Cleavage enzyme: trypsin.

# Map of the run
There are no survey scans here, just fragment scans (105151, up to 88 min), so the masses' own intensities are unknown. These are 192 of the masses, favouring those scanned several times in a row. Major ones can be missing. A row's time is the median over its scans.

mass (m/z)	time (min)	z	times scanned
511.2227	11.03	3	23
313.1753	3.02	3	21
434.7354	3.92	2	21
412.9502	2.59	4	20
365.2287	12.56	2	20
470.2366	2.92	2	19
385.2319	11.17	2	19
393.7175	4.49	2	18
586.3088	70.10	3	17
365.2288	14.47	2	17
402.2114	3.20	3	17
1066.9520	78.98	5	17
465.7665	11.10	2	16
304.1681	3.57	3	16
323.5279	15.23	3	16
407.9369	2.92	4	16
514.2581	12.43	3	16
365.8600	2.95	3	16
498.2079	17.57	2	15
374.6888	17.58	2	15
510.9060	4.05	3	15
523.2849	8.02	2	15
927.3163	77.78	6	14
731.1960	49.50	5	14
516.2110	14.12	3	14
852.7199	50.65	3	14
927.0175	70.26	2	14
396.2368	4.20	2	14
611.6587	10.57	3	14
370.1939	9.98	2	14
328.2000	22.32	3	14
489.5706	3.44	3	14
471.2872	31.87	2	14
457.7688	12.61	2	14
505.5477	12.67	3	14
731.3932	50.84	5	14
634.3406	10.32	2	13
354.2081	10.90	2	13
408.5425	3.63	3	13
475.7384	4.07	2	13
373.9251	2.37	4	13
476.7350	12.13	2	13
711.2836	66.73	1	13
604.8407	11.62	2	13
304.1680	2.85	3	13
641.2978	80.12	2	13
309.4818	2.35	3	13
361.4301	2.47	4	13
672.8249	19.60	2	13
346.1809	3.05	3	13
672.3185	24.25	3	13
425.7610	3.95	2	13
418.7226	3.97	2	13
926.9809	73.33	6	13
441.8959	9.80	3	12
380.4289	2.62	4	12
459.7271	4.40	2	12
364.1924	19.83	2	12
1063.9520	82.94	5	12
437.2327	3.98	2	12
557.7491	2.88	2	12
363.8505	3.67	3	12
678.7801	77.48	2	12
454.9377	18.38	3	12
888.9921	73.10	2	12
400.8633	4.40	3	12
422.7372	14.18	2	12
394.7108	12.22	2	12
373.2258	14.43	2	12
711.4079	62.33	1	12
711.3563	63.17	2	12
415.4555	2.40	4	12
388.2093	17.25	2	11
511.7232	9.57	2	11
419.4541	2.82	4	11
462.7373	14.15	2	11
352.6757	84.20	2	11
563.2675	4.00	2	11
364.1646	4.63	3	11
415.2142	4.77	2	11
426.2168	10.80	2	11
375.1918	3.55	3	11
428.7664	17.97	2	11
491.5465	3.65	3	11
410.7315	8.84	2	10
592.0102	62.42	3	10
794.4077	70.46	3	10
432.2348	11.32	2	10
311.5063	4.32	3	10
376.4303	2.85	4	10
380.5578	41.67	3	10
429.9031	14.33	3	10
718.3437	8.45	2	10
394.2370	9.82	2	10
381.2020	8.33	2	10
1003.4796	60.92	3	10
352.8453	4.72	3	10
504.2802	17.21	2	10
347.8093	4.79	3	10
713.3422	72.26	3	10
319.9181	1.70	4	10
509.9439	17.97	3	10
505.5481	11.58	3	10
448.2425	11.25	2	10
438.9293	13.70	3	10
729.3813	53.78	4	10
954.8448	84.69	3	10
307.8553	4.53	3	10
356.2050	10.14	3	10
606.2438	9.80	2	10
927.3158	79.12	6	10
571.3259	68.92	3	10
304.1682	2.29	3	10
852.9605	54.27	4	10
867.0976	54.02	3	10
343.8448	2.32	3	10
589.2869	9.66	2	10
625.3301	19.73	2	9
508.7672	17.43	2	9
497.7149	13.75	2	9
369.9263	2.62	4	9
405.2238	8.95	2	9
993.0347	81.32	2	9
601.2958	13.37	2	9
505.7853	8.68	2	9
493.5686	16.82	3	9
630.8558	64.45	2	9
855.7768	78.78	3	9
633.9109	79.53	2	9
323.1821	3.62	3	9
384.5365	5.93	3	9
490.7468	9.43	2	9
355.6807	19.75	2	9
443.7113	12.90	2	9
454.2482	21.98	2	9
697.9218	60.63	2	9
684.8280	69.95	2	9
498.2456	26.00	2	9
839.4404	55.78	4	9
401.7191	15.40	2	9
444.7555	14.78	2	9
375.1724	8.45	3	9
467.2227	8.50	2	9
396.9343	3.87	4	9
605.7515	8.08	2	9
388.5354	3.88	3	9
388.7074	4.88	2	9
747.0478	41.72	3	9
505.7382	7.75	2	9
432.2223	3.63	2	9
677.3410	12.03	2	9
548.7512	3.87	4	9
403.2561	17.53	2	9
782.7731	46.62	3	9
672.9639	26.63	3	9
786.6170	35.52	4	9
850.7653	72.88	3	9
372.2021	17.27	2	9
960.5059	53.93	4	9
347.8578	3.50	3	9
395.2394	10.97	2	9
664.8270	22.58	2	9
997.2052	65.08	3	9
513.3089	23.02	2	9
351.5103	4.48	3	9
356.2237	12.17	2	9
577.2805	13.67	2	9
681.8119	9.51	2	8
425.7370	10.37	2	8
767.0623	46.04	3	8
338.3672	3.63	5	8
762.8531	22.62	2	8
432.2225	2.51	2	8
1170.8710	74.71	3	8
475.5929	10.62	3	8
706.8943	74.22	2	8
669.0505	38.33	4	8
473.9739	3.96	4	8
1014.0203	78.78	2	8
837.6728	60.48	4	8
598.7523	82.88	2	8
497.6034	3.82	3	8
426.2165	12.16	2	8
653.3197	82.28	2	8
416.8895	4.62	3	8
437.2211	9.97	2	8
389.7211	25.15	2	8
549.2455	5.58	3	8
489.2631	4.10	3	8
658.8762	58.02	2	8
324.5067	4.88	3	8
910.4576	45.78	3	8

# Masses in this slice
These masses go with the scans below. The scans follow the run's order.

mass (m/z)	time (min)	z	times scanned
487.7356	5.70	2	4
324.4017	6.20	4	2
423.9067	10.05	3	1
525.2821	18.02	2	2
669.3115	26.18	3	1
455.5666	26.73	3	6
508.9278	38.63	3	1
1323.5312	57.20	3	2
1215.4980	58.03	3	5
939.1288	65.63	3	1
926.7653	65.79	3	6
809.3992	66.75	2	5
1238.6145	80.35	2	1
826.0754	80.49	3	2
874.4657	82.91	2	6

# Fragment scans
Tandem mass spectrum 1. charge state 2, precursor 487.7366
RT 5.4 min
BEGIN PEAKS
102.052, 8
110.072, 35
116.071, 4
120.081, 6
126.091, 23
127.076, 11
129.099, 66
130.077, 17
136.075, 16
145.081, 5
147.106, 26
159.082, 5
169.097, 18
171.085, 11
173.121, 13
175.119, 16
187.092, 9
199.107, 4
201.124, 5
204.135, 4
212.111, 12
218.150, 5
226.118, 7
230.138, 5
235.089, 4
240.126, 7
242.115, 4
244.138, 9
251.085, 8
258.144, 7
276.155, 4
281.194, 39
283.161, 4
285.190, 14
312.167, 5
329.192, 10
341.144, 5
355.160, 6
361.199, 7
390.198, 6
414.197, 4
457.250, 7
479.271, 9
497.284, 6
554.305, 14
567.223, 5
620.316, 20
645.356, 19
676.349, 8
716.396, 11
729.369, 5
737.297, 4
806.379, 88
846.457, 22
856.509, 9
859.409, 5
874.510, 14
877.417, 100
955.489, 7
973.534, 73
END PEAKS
Ions assigned: 175.12: y_1; 329.19: y_3; 457.25: y_4; 620.32: y_5; 806.38: y_7; 877.42: y_8; 169.10: b_2; 226.12: b_3; 355.16: b_4; 312.17: y_3-NH3; 859.41: y_8-H2O; 136.08: imm(Y)
Best match: PAGEYQGPR, probability 99%

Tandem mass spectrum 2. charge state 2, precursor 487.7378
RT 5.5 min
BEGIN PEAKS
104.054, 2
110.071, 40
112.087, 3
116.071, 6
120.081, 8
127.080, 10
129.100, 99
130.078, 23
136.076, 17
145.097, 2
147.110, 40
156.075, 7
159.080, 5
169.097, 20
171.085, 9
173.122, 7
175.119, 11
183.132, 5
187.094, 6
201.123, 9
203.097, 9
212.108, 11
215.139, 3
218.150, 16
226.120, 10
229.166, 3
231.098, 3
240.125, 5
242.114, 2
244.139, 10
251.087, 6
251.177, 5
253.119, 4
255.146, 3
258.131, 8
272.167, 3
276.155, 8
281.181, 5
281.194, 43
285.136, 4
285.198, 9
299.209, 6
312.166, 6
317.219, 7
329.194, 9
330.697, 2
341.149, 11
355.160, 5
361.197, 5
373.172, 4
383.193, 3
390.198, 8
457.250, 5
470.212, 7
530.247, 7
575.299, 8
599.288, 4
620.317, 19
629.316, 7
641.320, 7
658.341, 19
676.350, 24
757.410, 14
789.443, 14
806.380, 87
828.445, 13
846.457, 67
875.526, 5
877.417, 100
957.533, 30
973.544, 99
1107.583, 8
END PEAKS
The same precursor as scan 1 and at about the same time. Shared peaks include that scan's b_3, b_4, y_1, y_3, y_4, y_5, y_7 and y_8.
Ions assigned: 175.12: y_1; 329.19: y_3; 457.25: y_4; 620.32: y_5; 806.38: y_7; 877.42: y_8; 169.10: b_2; 226.12: b_3; 355.16: b_4; 255.15: y_2-NH3; 312.17: y_3-NH3; 112.09: imm(R-NH3); 136.08: imm(Y)
Best match: PAGEYQGPR, probability 99%

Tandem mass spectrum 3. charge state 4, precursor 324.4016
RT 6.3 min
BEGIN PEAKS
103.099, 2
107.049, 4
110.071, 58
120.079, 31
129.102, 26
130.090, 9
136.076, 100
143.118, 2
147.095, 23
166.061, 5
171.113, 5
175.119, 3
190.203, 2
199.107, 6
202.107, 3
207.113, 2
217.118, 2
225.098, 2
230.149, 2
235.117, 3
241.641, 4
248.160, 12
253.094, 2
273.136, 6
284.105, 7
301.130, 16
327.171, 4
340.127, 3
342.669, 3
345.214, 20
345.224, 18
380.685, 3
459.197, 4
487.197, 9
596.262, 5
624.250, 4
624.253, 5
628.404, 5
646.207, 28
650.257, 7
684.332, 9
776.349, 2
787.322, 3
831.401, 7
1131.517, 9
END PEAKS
Ions assigned: 248.16: y_2; 345.21: y_3; 241.64: y_4++; 684.33: y_6; 342.67: y_6++; 831.40: y_7; 1131.52: y_9; 129.10: y_1-H2O; 230.15: y_2-H2O; 171.11: internal PT-CO; 199.11: internal PT; 225.10: internal DH-CO; 253.09: internal DH; 273.14: internal YH-CO; 301.13: internal YH; 340.13: internal SDH; 487.20: internal HFSD; 110.07: imm(H); 120.08: imm(F); 136.08: imm(Y)
Best match: YYHFSDHPTK, probability 98%

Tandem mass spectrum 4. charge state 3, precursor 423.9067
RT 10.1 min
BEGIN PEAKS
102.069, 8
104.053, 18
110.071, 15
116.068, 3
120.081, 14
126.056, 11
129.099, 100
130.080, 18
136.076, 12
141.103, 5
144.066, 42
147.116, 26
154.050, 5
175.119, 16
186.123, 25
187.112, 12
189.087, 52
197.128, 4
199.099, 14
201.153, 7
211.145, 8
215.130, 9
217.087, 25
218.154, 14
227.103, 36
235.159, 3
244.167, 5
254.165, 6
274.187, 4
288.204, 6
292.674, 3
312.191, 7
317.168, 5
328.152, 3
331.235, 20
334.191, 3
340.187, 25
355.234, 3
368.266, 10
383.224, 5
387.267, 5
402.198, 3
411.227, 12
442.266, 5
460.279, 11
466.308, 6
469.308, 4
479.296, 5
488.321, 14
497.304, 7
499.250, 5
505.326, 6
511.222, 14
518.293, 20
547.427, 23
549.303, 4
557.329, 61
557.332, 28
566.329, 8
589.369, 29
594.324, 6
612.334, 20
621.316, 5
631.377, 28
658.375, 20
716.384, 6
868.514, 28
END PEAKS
Ions assigned: 218.15: y_2; 331.24: y_3; 460.28: y_4; 557.33: y_5; 658.38: y_6; 868.51: y_8; 402.20: b_4; 499.25: b_5; 612.33: b_6; 442.27: y_4-H2O; 594.32: b_6-H2O; 189.09: a_2; 312.19: internal PIT; 328.15: internal TPE; 340.19: internal PEL; 411.23: internal PELA
Best match: DTGKPITPELAK, probability 99%

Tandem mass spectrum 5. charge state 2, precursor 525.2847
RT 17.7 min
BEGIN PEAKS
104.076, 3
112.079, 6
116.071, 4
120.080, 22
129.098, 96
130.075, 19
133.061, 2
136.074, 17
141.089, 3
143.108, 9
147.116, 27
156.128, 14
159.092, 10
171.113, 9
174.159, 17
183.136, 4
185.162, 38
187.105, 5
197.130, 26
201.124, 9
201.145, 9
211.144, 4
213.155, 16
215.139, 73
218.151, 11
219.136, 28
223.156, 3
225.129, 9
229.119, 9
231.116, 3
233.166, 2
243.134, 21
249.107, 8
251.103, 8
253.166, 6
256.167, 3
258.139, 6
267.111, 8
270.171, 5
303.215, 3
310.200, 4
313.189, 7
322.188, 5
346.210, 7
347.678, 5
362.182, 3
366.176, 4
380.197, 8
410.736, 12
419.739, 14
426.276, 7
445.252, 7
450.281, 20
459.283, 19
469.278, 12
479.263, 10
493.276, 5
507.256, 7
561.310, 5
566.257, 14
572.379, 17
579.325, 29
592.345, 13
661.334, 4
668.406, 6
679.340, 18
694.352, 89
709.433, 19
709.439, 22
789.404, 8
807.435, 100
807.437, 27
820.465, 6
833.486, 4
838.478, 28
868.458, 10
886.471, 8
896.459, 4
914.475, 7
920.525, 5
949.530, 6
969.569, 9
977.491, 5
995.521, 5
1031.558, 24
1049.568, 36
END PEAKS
Ions assigned: 147.12: y_1; 303.22: y_2; 450.28: y_3; 579.33: y_4; 694.35: y_5; 347.68: y_5++; 807.44: y_6; 920.53: y_7; 243.13: b_2; 561.31: y_4-H2O; 215.14: a_2; 1049.57: p; 120.08: imm(F)
Best match: EIIDEFRK, probability 99%

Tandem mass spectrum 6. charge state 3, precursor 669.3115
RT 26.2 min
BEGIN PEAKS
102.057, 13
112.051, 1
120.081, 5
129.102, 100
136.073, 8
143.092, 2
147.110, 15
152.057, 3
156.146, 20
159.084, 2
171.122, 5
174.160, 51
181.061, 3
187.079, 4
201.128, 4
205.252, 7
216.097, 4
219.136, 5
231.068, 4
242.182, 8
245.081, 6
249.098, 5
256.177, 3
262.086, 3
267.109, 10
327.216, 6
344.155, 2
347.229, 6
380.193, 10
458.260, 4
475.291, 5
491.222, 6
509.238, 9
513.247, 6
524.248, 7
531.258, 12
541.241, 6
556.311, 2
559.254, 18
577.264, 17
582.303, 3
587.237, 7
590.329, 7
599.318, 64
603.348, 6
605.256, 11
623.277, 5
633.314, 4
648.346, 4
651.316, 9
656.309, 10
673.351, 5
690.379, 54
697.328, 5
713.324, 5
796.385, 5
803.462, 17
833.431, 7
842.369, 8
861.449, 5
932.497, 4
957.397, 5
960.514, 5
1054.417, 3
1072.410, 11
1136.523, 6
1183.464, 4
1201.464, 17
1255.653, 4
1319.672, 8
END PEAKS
Ions assigned: 147.11: y_1; 347.23: y_3; 475.29: y_4; 603.35: y_5; 690.38: y_6; 803.46: y_7; 932.50: y_8; 267.11: b_2; 380.19: b_3; 509.24: b_4; 656.31: b_5; 713.32: b_6; 842.37: b_7; 957.40: b_8; 1072.41: b_9; 1201.46: b_10; 129.10: y_1-H2O; 458.26: y_4-NH3; 673.35: y_6-NH3; 249.10: b_2-H2O; 491.22: b_4-H2O; 1054.42: b_9-H2O; 1183.46: b_10-H2O; 102.06: a_1; 344.16: internal SQQ; 120.08: imm(F)
Best match: EHIEFGEDDEISQQSLK isolated at M+2, probability 99%

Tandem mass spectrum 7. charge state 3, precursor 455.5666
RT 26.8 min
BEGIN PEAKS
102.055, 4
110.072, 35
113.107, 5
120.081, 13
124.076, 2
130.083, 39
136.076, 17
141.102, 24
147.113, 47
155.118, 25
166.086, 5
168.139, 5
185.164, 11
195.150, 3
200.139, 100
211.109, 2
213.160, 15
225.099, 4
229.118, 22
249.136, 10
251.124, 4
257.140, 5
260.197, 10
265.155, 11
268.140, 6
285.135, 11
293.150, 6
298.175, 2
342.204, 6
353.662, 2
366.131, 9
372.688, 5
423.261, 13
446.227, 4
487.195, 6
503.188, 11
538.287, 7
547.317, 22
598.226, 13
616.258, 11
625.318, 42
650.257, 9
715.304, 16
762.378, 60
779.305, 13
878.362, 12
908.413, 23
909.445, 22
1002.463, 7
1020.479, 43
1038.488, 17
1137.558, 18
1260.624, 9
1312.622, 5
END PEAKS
Ions assigned: 147.11: y_1; 260.20: y_2; 423.26: y_3; 538.29: y_4; 625.32: y_5; 762.38: y_6; 909.45: y_7; 1038.49: y_8; 1137.56: y_9; 372.69: y_6-H2O++; 1020.48: y_8-H2O; 211.11: b_2-NH3; 200.14: a_2; 185.16: internal IV-CO; 213.16: internal IV; 225.10: internal HS; 229.12: internal VE; 257.14: internal FH-CO; 285.14: internal FH; 342.20: internal IVE; 366.13: internal SDY; 487.20: internal FHSD; 503.19: internal HSDY; 102.06: imm(E); 110.07: imm(H); 120.08: imm(F); 136.08: imm(Y)
Best match: NIVEFHSDYIK, probability 99%

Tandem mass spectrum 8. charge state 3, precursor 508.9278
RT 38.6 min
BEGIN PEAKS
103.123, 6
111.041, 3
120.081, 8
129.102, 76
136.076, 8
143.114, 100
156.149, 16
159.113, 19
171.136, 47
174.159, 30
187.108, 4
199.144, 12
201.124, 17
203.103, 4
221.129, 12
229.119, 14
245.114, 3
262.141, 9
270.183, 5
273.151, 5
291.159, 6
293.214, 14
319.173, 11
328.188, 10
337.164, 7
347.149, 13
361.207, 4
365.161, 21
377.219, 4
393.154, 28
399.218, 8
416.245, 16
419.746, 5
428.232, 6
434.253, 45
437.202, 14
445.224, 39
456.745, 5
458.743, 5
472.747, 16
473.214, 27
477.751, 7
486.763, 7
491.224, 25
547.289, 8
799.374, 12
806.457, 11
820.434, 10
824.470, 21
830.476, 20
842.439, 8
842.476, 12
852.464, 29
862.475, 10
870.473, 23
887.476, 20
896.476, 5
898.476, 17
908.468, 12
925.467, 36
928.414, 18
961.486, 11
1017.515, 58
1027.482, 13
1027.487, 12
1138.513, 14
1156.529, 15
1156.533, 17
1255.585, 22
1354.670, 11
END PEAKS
Ions assigned: 262.14: y_2; 361.21: y_3; 547.29: y_4; 799.37: y_6; 928.41: y_7; 1027.48: y_8; 1156.53: y_9; 1255.59: y_10; 1354.67: y_11; 270.18: b_3; 129.10: y_1-H2O; 245.11: y_2-NH3; 1138.51: y_9-H2O
Best match: GIVVEVEHDWVDK, probability 90%

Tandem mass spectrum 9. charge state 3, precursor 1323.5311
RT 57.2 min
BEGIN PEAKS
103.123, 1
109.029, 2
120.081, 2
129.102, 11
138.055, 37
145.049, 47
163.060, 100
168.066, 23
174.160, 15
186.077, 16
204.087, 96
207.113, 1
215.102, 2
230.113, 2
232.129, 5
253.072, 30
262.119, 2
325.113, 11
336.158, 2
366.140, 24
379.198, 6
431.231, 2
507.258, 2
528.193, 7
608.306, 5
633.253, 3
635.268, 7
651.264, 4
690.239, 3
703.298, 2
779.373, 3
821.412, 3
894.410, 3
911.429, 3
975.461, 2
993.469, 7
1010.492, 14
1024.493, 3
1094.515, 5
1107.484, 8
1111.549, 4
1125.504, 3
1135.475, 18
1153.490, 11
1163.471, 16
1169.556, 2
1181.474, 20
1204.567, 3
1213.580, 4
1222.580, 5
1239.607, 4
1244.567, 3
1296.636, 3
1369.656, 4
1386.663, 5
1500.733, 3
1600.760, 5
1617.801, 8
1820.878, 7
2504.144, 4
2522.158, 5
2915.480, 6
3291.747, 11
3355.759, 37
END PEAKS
Ions assigned: 232.13: y_2; 379.20: y_3; 507.26: y_4; 608.31: y_5; 821.41: y_7; 1169.56: y_10; 336.16: b_3; 911.43: b_8; 1010.49: b_9; 1111.55: b_10; 1239.61: b_11; 1386.66: b_12; 1500.73: b_13; 215.10: y_2-NH3; 431.23: b_4-H2O; 779.37: b_7-H2O; 894.41: b_8-NH3; 993.47: b_9-NH3; 1094.52: b_10-NH3; 1222.58: b_11-NH3; 1369.66: b_12-NH3; 207.11: a_2; 138.06: HexNAc fragment; 168.07: HexNAc-2H2O; 186.08: HexNAc-H2O; 204.09: HexNAc; 366.14: HexHexNAc; 528.19: Hex2HexNAc; 1617.80: Y0; 1820.88: Y1; 230.11: internal TQ; 262.12: internal FN; 120.08: imm(F)
Best match: AYTINSFN[+2350.7926]VTQFNV, probability 90%

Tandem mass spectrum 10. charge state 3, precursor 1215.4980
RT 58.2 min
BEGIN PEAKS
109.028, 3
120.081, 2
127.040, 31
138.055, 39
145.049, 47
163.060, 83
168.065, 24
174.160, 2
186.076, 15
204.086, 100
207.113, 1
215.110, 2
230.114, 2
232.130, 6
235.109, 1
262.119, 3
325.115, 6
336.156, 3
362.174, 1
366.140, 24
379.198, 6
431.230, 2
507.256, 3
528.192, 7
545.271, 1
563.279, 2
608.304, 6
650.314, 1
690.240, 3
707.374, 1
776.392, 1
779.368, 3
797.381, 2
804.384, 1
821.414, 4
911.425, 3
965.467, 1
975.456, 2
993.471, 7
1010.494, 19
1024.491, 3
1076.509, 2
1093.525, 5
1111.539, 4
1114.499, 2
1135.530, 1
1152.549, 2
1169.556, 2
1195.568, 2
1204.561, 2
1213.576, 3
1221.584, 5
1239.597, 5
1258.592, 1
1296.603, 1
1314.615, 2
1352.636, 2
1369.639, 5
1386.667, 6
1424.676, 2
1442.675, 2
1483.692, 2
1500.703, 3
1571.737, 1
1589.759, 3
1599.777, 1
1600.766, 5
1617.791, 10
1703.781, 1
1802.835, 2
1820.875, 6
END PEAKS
Ions assigned: 232.13: y_2; 379.20: y_3; 507.26: y_4; 608.30: y_5; 707.37: y_6; 821.41: y_7; 1169.56: y_10; 235.11: b_2; 336.16: b_3; 563.28: b_5; 650.31: b_6; 797.38: b_7; 911.43: b_8; 1010.49: b_9; 1111.54: b_10; 1239.60: b_11; 1386.67: b_12; 1500.70: b_13; 362.17: y_3-NH3; 804.38: y_7-NH3; 431.23: b_4-H2O; 545.27: b_5-H2O; 779.37: b_7-H2O; 993.47: b_9-NH3; 1093.53: b_10-H2O; 1221.58: b_11-H2O; 1369.64: b_12-NH3; 1483.69: b_13-NH3; 207.11: a_2; 138.06: HexNAc fragment; 168.07: HexNAc-2H2O; 186.08: HexNAc-H2O; 204.09: HexNAc; 366.14: HexHexNAc; 528.19: Hex2HexNAc; 1617.79: Y0; 1820.88: Y1; 230.11: internal TQ; 262.12: internal FN; 120.08: imm(F)
Best match: AYTINSFN[+2026.6870]VTQFNV, probability 90%

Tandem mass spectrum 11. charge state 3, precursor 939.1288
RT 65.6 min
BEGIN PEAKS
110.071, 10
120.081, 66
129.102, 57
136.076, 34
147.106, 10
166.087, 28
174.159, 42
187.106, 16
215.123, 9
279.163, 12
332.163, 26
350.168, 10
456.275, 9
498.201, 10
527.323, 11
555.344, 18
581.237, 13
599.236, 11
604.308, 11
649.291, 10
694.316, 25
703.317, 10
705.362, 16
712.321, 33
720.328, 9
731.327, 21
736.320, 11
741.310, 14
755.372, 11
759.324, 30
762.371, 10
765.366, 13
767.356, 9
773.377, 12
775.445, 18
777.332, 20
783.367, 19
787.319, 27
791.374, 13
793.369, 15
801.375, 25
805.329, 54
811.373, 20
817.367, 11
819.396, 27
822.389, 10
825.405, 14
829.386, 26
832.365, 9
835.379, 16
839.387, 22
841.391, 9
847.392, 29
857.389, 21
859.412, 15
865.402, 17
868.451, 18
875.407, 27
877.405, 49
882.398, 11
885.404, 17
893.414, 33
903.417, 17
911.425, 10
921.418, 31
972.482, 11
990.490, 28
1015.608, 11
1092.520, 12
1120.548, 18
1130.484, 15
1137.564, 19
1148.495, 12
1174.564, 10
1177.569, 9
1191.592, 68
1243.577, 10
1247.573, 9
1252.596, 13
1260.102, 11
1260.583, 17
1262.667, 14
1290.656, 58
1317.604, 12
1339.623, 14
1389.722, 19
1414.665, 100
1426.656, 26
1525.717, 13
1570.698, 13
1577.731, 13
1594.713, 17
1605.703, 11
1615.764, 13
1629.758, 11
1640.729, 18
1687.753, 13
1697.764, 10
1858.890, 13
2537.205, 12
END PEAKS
Ions assigned: 166.09: y_1; 604.31: y_5; 705.36: y_6; 877.41: y_8; 990.49: y_9; 1137.56: y_10; 1252.60: y_11; 1339.62: y_12; 1426.66: y_13; 1525.72: y_14; 456.28: b_4; 555.34: b_5; 775.45: b_7; 1120.55: b_10; 1191.59: b_11; 1290.66: b_12; 1389.72: b_13; 2537.21: b_24; 972.48: y_9-H2O; 1174.56: b_11-NH3; 1260.10: b_24-H2O++; 1260.58: b_24-NH3++; 1262.67: a_12; 110.07: imm(H); 120.08: imm(F); 136.08: imm(Y)
Best match: LKDVVGYTEDAVVSSDFLGDTHSTIF, probability 99%

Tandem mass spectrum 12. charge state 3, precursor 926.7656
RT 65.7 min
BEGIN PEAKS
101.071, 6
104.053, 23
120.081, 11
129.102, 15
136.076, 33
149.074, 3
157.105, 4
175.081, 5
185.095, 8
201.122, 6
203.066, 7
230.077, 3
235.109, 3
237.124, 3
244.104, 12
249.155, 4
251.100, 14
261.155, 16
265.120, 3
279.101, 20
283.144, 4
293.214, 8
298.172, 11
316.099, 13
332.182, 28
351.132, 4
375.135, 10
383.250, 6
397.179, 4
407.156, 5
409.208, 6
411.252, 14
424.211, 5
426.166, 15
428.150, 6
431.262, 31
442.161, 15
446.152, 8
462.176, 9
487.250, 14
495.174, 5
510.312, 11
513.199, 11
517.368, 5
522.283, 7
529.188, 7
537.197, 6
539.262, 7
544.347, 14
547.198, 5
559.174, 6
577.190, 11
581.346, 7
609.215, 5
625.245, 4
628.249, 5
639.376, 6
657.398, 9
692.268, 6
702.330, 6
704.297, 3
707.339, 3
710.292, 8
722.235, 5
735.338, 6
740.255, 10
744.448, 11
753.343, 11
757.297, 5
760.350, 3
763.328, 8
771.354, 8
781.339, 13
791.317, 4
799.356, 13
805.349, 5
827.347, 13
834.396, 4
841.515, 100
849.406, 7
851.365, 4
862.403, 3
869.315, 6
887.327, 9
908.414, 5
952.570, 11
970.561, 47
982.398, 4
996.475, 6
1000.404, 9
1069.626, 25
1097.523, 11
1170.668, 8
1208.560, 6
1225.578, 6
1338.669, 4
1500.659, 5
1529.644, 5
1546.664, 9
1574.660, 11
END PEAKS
Ions assigned: 261.16: y_2; 431.26: y_4; 544.35: y_5; 744.45: y_7; 841.52: y_8; 970.56: y_9; 1069.63: y_10; 1170.67: y_11; 203.07: b_2; 577.19: b_5; 740.26: b_6; 887.33: b_7; 1000.40: b_8; 129.10: y_1-H2O; 316.10: b_3-H2O; 559.17: b_5-H2O; 722.24: b_6-H2O; 869.32: b_7-H2O; 982.40: b_8-H2O; 201.12: internal TV; 230.08: internal DN; 237.12: internal YT-CO; 265.12: internal YT; 375.14: internal MQD; 407.16: internal QDY; 426.17: internal DYF; 446.15: internal TDDN; 495.17: internal YTDD; 101.07: imm(Q); 104.05: imm(M); 120.08: imm(F); 136.08: imm(Y)
Best match: DSMQDYFLYTDDNTVEPSLIVANK, probability 99%
Likely co-fragmented peptide: DYYALQTFFNTPNEK, 2+, precursor 925.93. Ions: 442.16: b_3; 487.25: y_4; 513.20: b_4; 849.41: y_7; 996.48: y_8; 1097.52: y_9; 1225.58: y_10; 1338.67: y_11

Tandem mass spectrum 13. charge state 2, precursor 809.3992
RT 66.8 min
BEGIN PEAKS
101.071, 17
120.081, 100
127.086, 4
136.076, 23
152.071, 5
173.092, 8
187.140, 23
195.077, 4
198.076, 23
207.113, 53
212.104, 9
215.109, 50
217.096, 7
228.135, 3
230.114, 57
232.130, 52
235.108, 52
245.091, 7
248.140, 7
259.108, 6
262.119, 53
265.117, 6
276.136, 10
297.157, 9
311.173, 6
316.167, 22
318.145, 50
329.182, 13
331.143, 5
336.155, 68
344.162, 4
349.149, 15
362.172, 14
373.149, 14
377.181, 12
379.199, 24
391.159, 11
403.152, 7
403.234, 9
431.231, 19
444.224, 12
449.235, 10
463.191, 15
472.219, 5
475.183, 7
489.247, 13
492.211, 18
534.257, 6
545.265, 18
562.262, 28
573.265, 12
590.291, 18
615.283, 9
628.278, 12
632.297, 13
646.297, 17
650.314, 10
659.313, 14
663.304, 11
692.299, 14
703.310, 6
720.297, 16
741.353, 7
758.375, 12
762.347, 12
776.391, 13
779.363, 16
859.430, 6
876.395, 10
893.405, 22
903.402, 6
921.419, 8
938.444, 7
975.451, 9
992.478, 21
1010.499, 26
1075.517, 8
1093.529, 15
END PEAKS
Ions assigned: 232.13: y_2; 379.20: y_3; 235.11: b_2; 336.16: b_3; 449.24: b_4; 650.31: b_6; 1010.50: b_9; 362.17: y_3-NH3; 489.25: y_4-H2O; 590.29: y_5-H2O; 217.10: b_2-H2O; 318.15: b_3-H2O; 431.23: b_4-H2O; 545.27: b_5-H2O; 632.30: b_6-H2O; 779.36: b_7-H2O; 893.41: b_8-H2O; 992.48: b_9-H2O; 1093.53: b_10-H2O; 207.11: a_2; 212.10: internal TQ-H2O; 228.14: internal IN; 230.11: internal TQ; 248.14: internal QF-CO; 262.12: internal FN; 265.12: internal YT; 276.14: internal QF; 311.17: internal TIN-H2O; 329.18: internal TIN; 331.14: internal NSF-H2O; 349.15: internal NSF; 377.18: internal TQF; 463.19: internal NSFN; 101.07: imm(Q); 120.08: imm(F); 136.08: imm(Y)
Best match: AYTINSFNVTQFNV, probability 99%

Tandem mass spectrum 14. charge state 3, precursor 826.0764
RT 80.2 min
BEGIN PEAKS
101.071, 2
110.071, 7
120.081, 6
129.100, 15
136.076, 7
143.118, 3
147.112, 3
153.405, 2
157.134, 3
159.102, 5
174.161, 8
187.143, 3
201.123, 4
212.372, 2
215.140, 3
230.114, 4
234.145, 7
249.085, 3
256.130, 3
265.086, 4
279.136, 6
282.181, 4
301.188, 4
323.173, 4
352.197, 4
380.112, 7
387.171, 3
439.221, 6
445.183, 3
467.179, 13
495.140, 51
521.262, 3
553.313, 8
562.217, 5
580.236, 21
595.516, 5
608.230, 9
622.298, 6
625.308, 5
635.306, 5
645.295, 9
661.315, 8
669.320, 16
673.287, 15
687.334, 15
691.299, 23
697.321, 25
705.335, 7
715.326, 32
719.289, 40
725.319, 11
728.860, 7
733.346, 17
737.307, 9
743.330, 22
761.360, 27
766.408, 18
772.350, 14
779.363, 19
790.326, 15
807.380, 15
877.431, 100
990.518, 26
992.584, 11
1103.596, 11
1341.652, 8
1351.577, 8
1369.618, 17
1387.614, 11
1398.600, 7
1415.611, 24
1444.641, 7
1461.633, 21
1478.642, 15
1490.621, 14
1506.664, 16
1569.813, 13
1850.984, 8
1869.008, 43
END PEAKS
Ions assigned: 147.11: y_1; 234.15: y_2; 521.26: y_5; 622.30: y_6; 877.43: y_9; 439.22: y_9++; 990.52: y_10; 1103.60: y_11; 728.86: y_14++; 1569.81: y_15; 1869.01: y_18; 265.09: b_2; 380.11: b_3; 495.14: b_4; 608.23: b_5; 1850.98: y_18-H2O; 790.33: b_7-H2O; 256.13: internal PSA; 352.20: internal THL; 110.07: imm(H)
Best match: IC[+47.9847]DDILSVLDTHLIPSATTGESK, probability 90%

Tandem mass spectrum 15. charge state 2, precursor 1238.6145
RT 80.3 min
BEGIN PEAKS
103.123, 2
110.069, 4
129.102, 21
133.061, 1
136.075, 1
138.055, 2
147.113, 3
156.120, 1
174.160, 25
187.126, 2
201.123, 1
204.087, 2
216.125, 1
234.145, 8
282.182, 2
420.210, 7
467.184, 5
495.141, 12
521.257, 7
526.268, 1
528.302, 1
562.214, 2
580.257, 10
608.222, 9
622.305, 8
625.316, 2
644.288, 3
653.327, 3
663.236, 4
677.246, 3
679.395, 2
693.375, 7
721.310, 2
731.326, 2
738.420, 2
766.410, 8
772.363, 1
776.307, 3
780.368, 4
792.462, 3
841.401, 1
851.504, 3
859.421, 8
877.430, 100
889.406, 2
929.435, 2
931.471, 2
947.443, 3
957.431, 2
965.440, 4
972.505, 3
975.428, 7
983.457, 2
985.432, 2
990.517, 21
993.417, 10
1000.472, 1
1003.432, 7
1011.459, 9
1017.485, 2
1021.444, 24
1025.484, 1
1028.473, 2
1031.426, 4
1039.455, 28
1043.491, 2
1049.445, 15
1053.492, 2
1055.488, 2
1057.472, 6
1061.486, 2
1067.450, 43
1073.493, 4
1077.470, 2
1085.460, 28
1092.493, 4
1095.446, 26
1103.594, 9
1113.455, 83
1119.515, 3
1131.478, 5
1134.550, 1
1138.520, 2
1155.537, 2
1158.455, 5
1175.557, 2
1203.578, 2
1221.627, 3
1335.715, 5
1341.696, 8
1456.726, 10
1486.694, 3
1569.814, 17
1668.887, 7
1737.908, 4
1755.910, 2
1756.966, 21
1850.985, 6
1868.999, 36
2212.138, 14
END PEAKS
The same neutral mass as scan 14, at another charge and at about the same time. Shared peaks include scan 14's y_2, y_5, y_6, y_9, y_10, y_11, y_15 and y_18.
Ions assigned: 147.11: y_1; 234.15: y_2; 420.21: y_4; 521.26: y_5; 622.31: y_6; 780.37: y_8; 877.43: y_9; 990.52: y_10; 1103.59: y_11; 1341.70: y_13; 1456.73: y_14; 1569.81: y_15; 1668.89: y_16; 1755.91: y_17; 1869.00: y_18; 2212.14: y_21; 495.14: b_4; 608.22: b_5; 721.31: b_6; 1486.69: b_13; 129.10: y_1-H2O; 859.42: y_9-H2O; 972.51: y_10-H2O; 1737.91: y_17-H2O; 1850.99: y_18-H2O; 889.41: b_8-H2O; 110.07: imm(H)
Best match: IC[+47.9847]DDILSVLDTHLIPSATTGESK, probability 90%

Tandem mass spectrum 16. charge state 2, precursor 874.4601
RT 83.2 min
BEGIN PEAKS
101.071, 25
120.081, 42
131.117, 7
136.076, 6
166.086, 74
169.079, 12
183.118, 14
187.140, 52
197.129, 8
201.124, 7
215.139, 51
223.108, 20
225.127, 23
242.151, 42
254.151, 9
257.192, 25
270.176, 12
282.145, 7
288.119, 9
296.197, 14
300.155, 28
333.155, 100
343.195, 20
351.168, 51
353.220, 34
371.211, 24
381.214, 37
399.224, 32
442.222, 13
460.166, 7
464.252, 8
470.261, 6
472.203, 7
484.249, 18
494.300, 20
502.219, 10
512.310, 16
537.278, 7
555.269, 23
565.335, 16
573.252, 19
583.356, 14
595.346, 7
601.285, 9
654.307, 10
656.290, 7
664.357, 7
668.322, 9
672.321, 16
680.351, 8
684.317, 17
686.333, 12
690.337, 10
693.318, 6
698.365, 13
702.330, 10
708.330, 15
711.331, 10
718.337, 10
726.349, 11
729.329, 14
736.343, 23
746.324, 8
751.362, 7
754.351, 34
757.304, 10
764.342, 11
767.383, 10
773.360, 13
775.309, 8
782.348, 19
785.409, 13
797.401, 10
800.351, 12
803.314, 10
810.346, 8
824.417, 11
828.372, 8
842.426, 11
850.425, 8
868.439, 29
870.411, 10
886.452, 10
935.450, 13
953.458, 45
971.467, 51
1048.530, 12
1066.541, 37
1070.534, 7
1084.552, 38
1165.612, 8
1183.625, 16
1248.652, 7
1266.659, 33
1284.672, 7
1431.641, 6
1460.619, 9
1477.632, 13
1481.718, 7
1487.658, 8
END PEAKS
Ions assigned: 166.09: y_1; 223.11: y_2; 351.17: y_3; 464.25: y_4; 664.36: y_6; 300.16: b_3; 399.22: b_4; 512.31: b_5; 583.36: b_6; 698.37: b_7; 870.41: b_9; 971.47: b_10; 1084.55: b_11; 1183.63: b_12; 1284.67: b_13; 333.16: y_3-H2O; 225.13: b_2-H2O; 282.15: b_3-H2O; 381.21: b_4-H2O; 494.30: b_5-H2O; 565.34: b_6-H2O; 680.35: b_7-H2O; 953.46: b_10-H2O; 1066.54: b_11-H2O; 1165.61: b_12-H2O; 1266.66: b_13-H2O; 215.14: a_2; 842.43: a_9; 201.12: internal VT; 242.15: internal IQ; 343.20: internal TIQ; 101.07: imm(Q); 120.08: imm(F)
Best match: ELGVLADGDTIVTIQGF, probability 99%

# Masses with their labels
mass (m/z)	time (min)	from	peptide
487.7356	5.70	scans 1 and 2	PAGEYQGPR
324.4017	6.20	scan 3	YYHFSDHPTK
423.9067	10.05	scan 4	DTGKPITPELAK
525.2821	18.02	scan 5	EIIDEFRK
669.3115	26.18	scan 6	EHIEFGEDDEISQQSLK isolated at M+2
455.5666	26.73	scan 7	NIVEFHSDYIK
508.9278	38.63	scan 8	GIVVEVEHDWVDK
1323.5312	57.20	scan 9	AYTINSFN[+2350.7926]VTQFNV
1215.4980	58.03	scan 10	AYTINSFN[+2026.6870]VTQFNV
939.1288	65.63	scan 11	LKDVVGYTEDAVVSSDFLGDTHSTIF
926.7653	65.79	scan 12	DSMQDYFLYTDDNTVEPSLIVANK
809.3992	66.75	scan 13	AYTINSFNVTQFNV
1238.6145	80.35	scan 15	IC[+47.9847]DDILSVLDTHLIPSATTGESK
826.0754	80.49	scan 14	IC[+47.9847]DDILSVLDTHLIPSATTGESK
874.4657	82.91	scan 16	ELGVLADGDTIVTIQGF